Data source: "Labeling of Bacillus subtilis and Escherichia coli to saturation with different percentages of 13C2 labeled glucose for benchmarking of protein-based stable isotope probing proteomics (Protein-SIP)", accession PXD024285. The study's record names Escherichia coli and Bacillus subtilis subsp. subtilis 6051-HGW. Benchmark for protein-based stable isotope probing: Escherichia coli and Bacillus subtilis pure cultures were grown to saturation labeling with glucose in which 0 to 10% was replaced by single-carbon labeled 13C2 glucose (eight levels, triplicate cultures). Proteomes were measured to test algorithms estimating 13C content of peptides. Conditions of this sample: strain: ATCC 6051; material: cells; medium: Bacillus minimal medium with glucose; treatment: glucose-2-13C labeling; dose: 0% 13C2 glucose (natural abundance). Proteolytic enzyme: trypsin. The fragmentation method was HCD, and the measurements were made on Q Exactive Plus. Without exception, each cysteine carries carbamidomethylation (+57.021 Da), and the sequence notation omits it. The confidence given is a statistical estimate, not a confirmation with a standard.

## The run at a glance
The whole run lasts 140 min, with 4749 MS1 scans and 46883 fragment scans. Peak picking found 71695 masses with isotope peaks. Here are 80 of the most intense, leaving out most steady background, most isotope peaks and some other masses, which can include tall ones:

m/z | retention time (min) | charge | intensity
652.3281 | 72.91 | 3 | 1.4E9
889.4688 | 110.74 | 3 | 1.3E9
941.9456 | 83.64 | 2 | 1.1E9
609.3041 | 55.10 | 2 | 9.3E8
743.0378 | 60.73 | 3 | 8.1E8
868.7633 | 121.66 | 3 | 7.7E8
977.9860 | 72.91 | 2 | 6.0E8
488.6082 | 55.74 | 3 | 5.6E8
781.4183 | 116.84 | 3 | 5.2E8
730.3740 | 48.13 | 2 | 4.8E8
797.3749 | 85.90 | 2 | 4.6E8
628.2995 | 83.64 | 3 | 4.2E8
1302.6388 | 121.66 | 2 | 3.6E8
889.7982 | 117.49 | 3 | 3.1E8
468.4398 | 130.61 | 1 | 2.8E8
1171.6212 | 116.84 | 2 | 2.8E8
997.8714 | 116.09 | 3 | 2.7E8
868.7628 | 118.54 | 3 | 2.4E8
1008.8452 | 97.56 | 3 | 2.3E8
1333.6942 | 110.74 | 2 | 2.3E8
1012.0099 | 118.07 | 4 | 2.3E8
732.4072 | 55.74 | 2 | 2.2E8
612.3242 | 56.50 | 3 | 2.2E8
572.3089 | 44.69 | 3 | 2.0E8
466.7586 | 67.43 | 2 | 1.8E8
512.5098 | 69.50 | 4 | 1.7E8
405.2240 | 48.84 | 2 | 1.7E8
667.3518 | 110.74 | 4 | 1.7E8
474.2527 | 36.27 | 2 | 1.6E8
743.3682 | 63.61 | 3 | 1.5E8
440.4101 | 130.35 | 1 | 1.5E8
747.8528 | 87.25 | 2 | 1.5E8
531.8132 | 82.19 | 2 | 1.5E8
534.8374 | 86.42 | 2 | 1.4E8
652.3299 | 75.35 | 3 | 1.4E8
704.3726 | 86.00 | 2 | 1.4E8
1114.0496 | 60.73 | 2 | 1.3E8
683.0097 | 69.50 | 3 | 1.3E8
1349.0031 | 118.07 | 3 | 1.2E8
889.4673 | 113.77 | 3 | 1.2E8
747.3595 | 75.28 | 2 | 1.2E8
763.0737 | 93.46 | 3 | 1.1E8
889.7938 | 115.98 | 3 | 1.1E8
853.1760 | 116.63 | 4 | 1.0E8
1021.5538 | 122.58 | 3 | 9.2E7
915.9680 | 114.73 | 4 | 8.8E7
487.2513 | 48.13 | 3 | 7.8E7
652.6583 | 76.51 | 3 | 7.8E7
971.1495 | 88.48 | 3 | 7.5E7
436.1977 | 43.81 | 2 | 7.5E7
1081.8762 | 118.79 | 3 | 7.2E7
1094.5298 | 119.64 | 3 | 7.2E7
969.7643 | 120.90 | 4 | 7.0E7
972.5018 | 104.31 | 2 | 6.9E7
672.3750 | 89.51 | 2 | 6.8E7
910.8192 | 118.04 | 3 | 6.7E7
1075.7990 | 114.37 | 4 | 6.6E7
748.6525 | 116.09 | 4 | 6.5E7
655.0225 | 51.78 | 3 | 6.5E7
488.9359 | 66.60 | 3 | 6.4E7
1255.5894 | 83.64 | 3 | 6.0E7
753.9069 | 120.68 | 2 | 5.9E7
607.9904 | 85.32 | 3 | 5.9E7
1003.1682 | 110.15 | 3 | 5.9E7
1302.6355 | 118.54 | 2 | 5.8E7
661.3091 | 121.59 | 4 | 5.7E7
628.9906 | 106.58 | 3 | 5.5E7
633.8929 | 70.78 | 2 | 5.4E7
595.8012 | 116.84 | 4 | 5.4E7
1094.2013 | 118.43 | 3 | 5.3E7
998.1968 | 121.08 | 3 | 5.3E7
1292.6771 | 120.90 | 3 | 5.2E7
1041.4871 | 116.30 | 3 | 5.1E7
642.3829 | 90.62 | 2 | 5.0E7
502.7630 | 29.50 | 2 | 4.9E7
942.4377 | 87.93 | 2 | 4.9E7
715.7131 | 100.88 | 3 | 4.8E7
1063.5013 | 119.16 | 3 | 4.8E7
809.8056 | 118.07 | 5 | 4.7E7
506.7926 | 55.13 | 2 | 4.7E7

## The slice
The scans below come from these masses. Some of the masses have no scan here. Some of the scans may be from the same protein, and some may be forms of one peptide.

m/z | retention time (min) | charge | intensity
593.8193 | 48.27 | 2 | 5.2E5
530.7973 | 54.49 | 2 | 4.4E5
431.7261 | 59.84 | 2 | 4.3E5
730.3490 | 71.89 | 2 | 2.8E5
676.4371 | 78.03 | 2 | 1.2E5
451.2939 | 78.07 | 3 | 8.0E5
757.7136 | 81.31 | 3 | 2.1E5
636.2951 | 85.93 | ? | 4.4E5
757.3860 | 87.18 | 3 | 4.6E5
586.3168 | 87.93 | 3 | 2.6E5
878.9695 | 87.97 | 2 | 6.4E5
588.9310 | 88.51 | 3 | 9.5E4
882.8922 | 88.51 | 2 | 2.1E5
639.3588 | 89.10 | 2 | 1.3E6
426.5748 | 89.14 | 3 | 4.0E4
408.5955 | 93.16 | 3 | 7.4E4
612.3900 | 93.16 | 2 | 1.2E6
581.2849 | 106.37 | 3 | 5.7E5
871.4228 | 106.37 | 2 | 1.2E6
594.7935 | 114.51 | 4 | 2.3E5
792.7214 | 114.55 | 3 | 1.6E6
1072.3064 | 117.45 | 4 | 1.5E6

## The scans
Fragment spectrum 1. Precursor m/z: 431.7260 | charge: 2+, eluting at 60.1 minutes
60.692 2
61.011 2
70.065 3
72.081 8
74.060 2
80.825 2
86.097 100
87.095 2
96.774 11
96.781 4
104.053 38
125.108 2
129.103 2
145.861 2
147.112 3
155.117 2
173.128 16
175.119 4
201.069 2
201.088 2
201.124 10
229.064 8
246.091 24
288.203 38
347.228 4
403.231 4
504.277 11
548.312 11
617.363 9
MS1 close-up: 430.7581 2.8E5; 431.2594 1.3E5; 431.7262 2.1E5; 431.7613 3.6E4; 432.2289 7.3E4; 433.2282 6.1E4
Top candidate: MNITDIR
Estimated probability: 0.99
Fragment assignments: y1 = 175.119, y2 = 288.203, y3 = 403.231, y4 = 504.277, y5 = 617.363, b2 = 246.091, b2-NH3 = 229.064, Imm-T = 74.060, Imm-L/I = 86.097, Imm-M = 104.053

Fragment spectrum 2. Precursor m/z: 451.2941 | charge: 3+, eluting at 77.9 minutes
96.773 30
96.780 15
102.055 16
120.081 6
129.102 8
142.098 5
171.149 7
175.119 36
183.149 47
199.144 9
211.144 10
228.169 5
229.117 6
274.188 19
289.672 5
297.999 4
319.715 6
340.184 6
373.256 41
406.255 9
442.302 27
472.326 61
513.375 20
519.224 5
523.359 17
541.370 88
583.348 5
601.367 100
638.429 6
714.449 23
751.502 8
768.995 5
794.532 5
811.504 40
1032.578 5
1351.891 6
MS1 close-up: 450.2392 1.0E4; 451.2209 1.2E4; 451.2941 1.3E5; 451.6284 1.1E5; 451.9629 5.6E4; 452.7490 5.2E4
Top candidate: KVTIVPLEVVVR
Estimated probability: 0.99
Fragment assignments: y1 = 175.119, y2 = 274.188, y3 = 373.256, y4 = 472.326, y5 = 601.367, y6 = 714.449, y7 = 811.504, y7^2+ = 406.255, b2 = 228.169, b4 = 442.302, b5 = 541.370, b6 = 638.429, b6^2+ = 319.715, b7 = 751.502, b2-NH3 = 211.144, b5-H2O = 523.359, a5 = 513.375, int VV-CO = 171.149, int VV = 199.144, int EV = 229.117, int PLE = 340.184, Imm-E = 102.055

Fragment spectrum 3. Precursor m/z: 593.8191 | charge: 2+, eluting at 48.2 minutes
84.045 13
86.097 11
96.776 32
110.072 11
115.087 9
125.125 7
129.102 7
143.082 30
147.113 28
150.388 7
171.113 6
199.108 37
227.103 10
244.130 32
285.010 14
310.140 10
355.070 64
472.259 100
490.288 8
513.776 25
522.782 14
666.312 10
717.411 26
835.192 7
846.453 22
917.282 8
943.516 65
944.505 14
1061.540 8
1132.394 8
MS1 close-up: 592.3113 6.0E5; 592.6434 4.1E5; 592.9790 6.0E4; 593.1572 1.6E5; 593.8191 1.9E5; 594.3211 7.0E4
Top candidate: AATPEQVETIK
Estimated probability: 0.99
Fragment assignments: y1 = 147.113, y4 = 490.288, y6 = 717.411, y7 = 846.453, y8 = 943.516, y8^2+ = 472.259, y9^2+ = 522.782, b2 = 143.082, b3 = 244.130, y1-H2O = 129.102, y9-H2O^2+ = 513.776, a2 = 115.087, int TP-CO = 171.113, int TP = 199.108, int PE = 227.103, Imm-E-H2O = 84.045, Imm-L/I = 86.097

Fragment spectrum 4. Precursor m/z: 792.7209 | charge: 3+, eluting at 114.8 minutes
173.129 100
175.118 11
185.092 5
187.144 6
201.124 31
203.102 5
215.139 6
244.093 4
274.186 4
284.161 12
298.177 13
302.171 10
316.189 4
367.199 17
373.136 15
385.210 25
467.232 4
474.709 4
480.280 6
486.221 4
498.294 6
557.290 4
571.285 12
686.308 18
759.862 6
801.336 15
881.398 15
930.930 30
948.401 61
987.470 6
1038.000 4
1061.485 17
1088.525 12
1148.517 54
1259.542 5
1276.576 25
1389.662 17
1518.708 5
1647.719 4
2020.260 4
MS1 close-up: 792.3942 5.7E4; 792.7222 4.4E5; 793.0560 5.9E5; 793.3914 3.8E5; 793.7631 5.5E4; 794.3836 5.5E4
Top candidate: SITTIVNEELQSIFDDCHVR
Estimated probability: 0.99
Fragment assignments: y1 = 175.118, y2 = 274.186, y4 = 571.285, y5 = 686.308, y6 = 801.336, y7 = 948.401, y7^2+ = 474.709, y8 = 1061.485, y9 = 1148.517, y10 = 1276.576, y11 = 1389.662, y12 = 1518.708, y12^2+ = 759.862, y13 = 1647.719, y14^2+ = 881.398, y15^2+ = 930.930, y16^2+ = 987.470, y17^2+ = 1038.000, y18^2+ = 1088.525, b2 = 201.124, b3 = 302.171, y10-NH3 = 1259.542, b3-H2O = 284.161, b4-H2O = 385.210, b5-H2O = 498.294, a2 = 173.129, int TT-H2O = 185.092, int IT-CO = 187.144, int TT = 203.102, int IT = 215.139, int NE = 244.093, int ITT-H2O = 298.177, int ITT = 316.189, int NEE = 373.136, int NEEL = 486.221

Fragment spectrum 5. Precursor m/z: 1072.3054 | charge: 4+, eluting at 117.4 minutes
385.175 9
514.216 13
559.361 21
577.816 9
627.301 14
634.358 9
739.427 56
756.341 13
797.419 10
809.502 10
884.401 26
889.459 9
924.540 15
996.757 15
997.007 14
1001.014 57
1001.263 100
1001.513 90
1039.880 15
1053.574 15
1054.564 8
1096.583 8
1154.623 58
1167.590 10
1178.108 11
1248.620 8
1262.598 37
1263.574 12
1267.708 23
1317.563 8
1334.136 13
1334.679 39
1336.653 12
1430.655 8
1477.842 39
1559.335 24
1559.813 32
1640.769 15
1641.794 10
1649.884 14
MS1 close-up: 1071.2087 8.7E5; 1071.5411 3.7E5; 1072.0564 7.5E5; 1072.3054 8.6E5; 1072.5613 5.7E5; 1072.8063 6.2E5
Top candidate: LGIPEGTELEQPIIEFYYKDDALGDPLITEDHIWLLK selected as M+2
Estimated probability: 0.90
Fragment assignments: y4 = 559.361, y6 = 809.502, y7 = 924.540, y8 = 1053.574, y9 = 1154.623, y9^2+ = 577.816, y10 = 1267.708, y10^2+ = 634.358, y12 = 1477.842, y12^2+ = 739.427, y14 = 1649.884, y19^2+ = 1096.583, y20^2+ = 1178.108, y26^3+ = 1039.880, y34^4+ = 1001.014, b11 = 1167.590, int PEGT = 385.175, int PEGTE = 514.216, int PEGTEL = 627.301, y34^4+ isotope = 1001.263, y34^4+ 2nd isotope = 1001.513

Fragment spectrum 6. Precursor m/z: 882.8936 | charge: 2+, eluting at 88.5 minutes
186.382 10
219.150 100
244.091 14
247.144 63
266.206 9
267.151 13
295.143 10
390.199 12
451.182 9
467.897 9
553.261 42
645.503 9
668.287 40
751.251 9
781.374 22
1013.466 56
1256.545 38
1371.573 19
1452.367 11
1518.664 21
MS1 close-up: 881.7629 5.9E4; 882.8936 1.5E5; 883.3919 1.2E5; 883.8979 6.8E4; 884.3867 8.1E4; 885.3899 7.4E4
Top candidate: VFFDDQMTIDYNEK
Estimated probability: 0.99
Fragment assignments: y3 = 390.199, y4 = 553.261, y5 = 668.287, y6 = 781.374, y8 = 1013.466, y10 = 1256.545, y11 = 1371.573, b2 = 247.144, a2 = 219.150, int DQ = 244.091, int FF-CO = 267.151, int FF = 295.143

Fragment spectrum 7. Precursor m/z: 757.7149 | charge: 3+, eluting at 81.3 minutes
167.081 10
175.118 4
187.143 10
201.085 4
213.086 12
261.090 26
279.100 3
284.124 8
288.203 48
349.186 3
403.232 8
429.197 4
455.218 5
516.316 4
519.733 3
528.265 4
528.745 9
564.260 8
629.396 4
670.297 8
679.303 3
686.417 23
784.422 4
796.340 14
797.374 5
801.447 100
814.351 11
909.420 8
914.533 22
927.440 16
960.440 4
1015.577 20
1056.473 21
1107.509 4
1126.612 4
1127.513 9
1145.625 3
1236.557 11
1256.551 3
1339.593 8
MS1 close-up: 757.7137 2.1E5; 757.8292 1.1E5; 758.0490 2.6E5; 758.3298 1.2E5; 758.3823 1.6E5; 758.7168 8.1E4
Top candidate: LASHSCGTIEAETIN[Deamidated]GLIDLR
Estimated probability: 0.99
Fragment assignments: y1 = 175.118, y2 = 288.203, y3 = 403.232, y4 = 516.316, y5 = 629.396, y6 = 686.417, y7 = 801.447, y8 = 914.533, y9 = 1015.577, b8 = 814.351, b9 = 927.440, b10 = 1056.473, b10^2+ = 528.745, b11 = 1127.513, b11^2+ = 564.260, b12 = 1256.551, b13^2+ = 679.303, y7-NH3 = 784.422, y10-H2O = 1126.612, b8-H2O = 796.340, b9-H2O = 909.420, b9-H2O^2+ = 455.218, b10-H2O^2+ = 519.733, b13-H2O = 1339.593, b13-H2O^2+ = 670.297, int EA = 201.085

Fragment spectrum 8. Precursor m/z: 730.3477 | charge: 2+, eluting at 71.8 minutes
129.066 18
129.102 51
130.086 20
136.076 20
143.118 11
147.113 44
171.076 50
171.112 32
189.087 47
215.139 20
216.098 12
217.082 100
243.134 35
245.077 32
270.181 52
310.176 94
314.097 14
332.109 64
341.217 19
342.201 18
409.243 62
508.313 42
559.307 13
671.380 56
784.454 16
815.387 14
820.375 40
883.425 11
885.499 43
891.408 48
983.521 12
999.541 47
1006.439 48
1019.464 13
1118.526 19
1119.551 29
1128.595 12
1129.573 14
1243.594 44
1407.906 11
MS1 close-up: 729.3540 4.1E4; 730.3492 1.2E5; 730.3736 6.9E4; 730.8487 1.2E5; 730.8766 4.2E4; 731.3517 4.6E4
Top candidate: TDDENTLYVVYK
Estimated probability: 0.99
Fragment assignments: y1 = 147.113, y2 = 310.176, y3 = 409.243, y4 = 508.313, y5 = 671.380, y6 = 784.454, y7 = 885.499, y8 = 999.541, y9 = 1128.595, b2 = 217.082, b3 = 332.109, y1-H2O = 129.102, y1-NH3 = 130.086, b3-H2O = 314.097, a2 = 189.087, int TL = 215.139, int NT = 216.098, int DE = 245.077, Imm-Y = 136.076

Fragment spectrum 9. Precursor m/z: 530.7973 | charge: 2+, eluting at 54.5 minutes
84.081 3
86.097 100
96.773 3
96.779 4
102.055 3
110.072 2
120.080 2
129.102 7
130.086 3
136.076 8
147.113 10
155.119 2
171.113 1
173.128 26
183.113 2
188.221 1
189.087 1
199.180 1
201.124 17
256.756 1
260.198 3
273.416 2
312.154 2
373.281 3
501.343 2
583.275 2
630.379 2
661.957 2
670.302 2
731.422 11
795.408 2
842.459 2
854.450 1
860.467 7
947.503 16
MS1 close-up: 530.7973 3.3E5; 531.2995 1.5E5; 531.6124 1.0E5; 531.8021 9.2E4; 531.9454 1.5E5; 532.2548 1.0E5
Top candidate: ISETEQLIK
Estimated probability: 0.99
Fragment assignments: y1 = 147.113, y2 = 260.198, y3 = 373.281, y4 = 501.343, y5 = 630.379, y6 = 731.422, y7 = 860.467, y8 = 947.503, b2 = 201.124, y1-H2O = 129.102, y1-NH3 = 130.086, y7-H2O = 842.459, b2-H2O = 183.113, b3-H2O = 312.154, b6-H2O = 670.302, a2 = 173.128, Imm-K-NH3 = 84.081, Imm-L/I = 86.097, Imm-E = 102.055

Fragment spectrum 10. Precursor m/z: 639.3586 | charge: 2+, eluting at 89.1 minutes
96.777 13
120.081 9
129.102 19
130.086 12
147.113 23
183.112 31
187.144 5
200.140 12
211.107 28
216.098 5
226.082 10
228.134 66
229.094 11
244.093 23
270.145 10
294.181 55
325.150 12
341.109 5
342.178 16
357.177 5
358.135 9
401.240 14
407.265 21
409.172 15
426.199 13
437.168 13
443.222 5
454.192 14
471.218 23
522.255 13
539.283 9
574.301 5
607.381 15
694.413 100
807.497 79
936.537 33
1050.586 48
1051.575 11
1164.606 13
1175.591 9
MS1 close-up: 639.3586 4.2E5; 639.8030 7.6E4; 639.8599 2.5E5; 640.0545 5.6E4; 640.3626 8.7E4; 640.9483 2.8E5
Top candidate: LNNEISSLIFK
Estimated probability: 0.99
Fragment assignments: y1 = 147.113, y2 = 294.181, y3 = 407.265, y5 = 607.381, y6 = 694.413, y7 = 807.497, y8 = 936.537, y9 = 1050.586, b2 = 228.134, b3 = 342.178, b4 = 471.218, y1-H2O = 129.102, y1-NH3 = 130.086, y10-NH3^2+ = 574.301, b2-NH3 = 211.107, b3-NH3 = 325.150, b4-NH3 = 454.192, a2 = 200.140, a4 = 443.222, int NE-CO = 216.098, int NE-H2O = 226.082, int NN = 229.094, int NE = 244.093, int NEI = 357.177, int NNE = 358.135, int ISSL = 401.240, Imm-F = 120.081

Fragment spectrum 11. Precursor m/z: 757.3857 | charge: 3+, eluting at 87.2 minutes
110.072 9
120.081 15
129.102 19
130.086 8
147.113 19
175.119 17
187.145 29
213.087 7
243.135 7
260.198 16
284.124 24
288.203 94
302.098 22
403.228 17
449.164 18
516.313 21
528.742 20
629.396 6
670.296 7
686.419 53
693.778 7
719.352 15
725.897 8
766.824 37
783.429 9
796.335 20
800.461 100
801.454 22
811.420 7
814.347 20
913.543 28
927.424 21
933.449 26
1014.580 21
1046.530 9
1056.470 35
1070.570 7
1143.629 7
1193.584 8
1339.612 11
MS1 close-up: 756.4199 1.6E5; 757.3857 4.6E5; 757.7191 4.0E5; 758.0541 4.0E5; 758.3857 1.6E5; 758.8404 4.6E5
Relative to scan 7, the neutral mass is about 0.99 Da lighter. Shared peaks include scan 7's b10, b10^2+, y1, y2, y3, y4, y5 and y6. Shifted by that mass: scan 7's y7 to 800.461, y8 to 913.543, y9 to 1014.580.
Top candidate: LASHSCGTIEAETINGLIDLR
Estimated probability: 0.99
Fragment assignments: y1 = 175.119, y2 = 288.203, y3 = 403.228, y4 = 516.313, y5 = 629.396, y6 = 686.419, y7 = 800.461, y8 = 913.543, y9 = 1014.580, y10 = 1143.629, b8 = 814.347, b9 = 927.424, b10 = 1056.470, b10^2+ = 528.742, y7-NH3 = 783.429, b8-H2O = 796.335, b13-H2O = 1339.612, b13-H2O^2+ = 670.296, int IE = 243.135, Imm-H = 110.072

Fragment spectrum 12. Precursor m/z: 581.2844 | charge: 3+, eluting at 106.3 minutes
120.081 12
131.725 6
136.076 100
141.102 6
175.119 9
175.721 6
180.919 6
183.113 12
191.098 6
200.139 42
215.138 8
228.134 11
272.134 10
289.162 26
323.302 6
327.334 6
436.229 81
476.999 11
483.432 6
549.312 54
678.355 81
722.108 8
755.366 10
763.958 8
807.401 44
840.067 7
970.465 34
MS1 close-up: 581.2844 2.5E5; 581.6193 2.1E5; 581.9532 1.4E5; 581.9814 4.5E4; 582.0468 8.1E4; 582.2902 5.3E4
Top candidate: NLGSLTDAYEEIFNR
Estimated probability: 0.99
Fragment assignments: y1 = 175.119, y2 = 289.162, y3 = 436.229, y4 = 549.312, y5 = 678.355, y6 = 807.401, y7 = 970.465, b2 = 228.134, y2-NH3 = 272.134, b8-NH3 = 755.366, a2 = 200.139, int LT = 215.138, Imm-F = 120.081, Imm-Y = 136.076

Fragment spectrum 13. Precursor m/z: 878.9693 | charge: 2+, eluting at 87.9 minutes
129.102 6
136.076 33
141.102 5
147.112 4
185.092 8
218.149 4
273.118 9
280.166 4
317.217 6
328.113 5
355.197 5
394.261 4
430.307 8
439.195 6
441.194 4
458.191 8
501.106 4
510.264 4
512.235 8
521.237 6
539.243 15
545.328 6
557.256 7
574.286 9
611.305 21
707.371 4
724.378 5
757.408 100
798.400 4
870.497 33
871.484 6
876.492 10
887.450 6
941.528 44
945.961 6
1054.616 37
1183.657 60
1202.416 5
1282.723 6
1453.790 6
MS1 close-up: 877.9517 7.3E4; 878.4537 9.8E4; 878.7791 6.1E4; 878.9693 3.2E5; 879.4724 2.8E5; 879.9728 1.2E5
Top candidate: TTTGNVELAIPDDLAVK
Estimated probability: 0.99
Fragment assignments: y1 = 147.112, y3 = 317.217, y4 = 430.307, y5 = 545.328, y7 = 757.408, y8 = 870.497, y9 = 941.528, y10 = 1054.616, y11 = 1183.657, y12 = 1282.723, y14 = 1453.790, b6 = 574.286, b9 = 887.450, y1-H2O = 129.102, b2-H2O = 185.092, b5-NH3 = 458.191, b6-NH3 = 557.256, b8-H2O = 798.400, int TGN = 273.118, int PDD = 328.113, int IPDD = 441.194, int PDDLA = 512.235, int PDDLAV = 611.305

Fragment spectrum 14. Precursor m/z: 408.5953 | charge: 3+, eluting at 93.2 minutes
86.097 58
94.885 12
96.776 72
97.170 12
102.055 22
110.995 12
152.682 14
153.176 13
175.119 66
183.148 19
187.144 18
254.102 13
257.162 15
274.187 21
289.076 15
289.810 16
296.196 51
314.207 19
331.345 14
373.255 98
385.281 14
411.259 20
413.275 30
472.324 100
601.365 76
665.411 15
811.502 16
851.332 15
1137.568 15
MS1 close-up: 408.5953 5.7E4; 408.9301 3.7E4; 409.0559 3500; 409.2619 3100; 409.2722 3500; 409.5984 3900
Compared with scan 2, this peptide measures about 128.10 Da lighter. Shared peaks include that scan's y1, y2, y3, y4, y5 and y7. Shifted by that mass: scan 2's b4 to 314.207 (b3 here), b5 to 413.275 (b4 here).
Top candidate: VTIVPLEVVVR
Estimated probability: 0.99
Fragment assignments: y1 = 175.119, y2 = 274.187, y3 = 373.255, y4 = 472.324, y5 = 601.365, y7 = 811.502, b3 = 314.207, b4 = 413.275, y2-NH3 = 257.162, b3-H2O = 296.196, a4 = 385.281, int TIVP = 411.259, Imm-L/I = 86.097, Imm-E = 102.055

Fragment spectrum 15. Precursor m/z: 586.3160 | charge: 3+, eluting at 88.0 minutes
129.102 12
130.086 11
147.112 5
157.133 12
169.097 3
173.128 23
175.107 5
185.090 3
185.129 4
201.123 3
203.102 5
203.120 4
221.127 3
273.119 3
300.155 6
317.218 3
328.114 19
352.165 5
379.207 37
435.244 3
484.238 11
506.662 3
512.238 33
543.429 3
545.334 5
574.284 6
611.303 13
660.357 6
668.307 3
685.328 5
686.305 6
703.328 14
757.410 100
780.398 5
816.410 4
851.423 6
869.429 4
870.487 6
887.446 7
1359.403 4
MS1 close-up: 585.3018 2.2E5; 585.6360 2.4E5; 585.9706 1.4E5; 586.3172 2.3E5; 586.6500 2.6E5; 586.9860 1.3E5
The same neutral mass as scan 13, in a different charge state and at about the same time. Shared peaks include that scan's b6, b9, y1, y3, y5, y7 and y8.
Top candidate: TTTGNVELAIPDDLAVK
Estimated probability: 0.99
Fragment assignments: y1 = 147.112, y3 = 317.218, y5 = 545.334, y6 = 660.357, y7 = 757.410, y7^2+ = 379.207, y8 = 870.487, b2 = 203.102, b6 = 574.284, b7 = 703.328, b8 = 816.410, b9 = 887.446, y1-H2O = 129.102, y1-NH3 = 130.086, b2-H2O = 185.090, b7-NH3 = 686.305, b9-H2O = 869.429, a2 = 175.107, int LA-CO = 157.133, int LA = 185.129, int TGN = 273.119, int DLA = 300.155, int PDD = 328.114, int PDDLA = 512.238, int PDDLAV = 611.303

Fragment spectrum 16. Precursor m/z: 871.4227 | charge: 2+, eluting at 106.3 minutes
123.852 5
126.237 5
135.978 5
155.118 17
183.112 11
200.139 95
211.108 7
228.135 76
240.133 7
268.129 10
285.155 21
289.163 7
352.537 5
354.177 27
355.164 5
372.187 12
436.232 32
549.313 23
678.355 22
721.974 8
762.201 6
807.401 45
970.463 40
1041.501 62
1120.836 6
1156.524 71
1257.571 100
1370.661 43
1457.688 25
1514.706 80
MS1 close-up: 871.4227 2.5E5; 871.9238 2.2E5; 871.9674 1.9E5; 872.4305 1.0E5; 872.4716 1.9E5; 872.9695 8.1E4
The same neutral mass as scan 12, in a different charge state and at about the same time. Recurring here: that scan's b2, y2, y3, y4, y5, y6 and y7.
Top candidate: NLGSLTDAYEEIFNR
Estimated probability: 0.99
Fragment assignments: y2 = 289.163, y3 = 436.232, y4 = 549.313, y5 = 678.355, y6 = 807.401, y7 = 970.463, y8 = 1041.501, y9 = 1156.524, y10 = 1257.571, y11 = 1370.661, y12 = 1457.688, y13 = 1514.706, b2 = 228.135, b3 = 285.155, b4 = 372.187, b2-NH3 = 211.108, b3-NH3 = 268.129, b4-H2O = 354.177, b4-NH3 = 355.164, a2 = 200.139

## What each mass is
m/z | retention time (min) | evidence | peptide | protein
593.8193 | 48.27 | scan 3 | AATPEQVETIK | purC
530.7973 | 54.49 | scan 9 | ISETEQLIK | purC
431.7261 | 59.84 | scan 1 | MNITDIR | sufS
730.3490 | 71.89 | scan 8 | TDDENTLYVVYK | purC
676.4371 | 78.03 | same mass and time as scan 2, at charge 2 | KVTIVPLEVVVR | purC
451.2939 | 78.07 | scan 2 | KVTIVPLEVVVR | purC
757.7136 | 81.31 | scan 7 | LASHSCGTIEAETIN[Deamidated]GLIDLR | yvlB
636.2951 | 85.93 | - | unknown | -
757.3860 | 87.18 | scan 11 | LASHSCGTIEAETINGLIDLR | yvlB
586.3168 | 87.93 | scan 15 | TTTGNVELAIPDDLAVK | yvlB
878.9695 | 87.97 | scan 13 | TTTGNVELAIPDDLAVK | yvlB
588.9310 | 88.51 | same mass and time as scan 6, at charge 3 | VFFDDQMTIDYNEK | yqkB
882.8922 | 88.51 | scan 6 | VFFDDQMTIDYNEK | yqkB
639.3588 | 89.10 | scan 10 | LNNEISSLIFK | purC
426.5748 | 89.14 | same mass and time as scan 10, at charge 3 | LNNEISSLIFK | purC
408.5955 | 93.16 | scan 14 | VTIVPLEVVVR | purC
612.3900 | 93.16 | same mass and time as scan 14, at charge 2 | VTIVPLEVVVR | purC
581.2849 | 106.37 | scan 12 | NLGSLTDAYEEIFNR | purC
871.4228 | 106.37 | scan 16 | NLGSLTDAYEEIFNR | purC
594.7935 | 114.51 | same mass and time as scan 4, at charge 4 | SITTIVNEELQSIFDDCHVR | purC
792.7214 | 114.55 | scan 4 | SITTIVNEELQSIFDDCHVR | purC
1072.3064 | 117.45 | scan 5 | LGIPEGTELEQPIIEFYYKDDALGDPLITEDHIWLLK selected as M+2 | purC

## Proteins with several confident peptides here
- Scans 2, 3, 4, 5, 8, 9, 10, 12, 14 and 16: 9 peptides of Phosphoribosylaminoimidazole-succinocarboxamide synthase (purC, P12046). These scans cover residues 20-31, 51-61, 76-96, 107-174 and 220-234 of its 241 residues.
- Scans 7, 11, 13 and 15: 2 peptides of Uncharacterized protein YvlB (yvlB, O34628). These scans cover residues 237-257 and 288-304 of its 365 residues.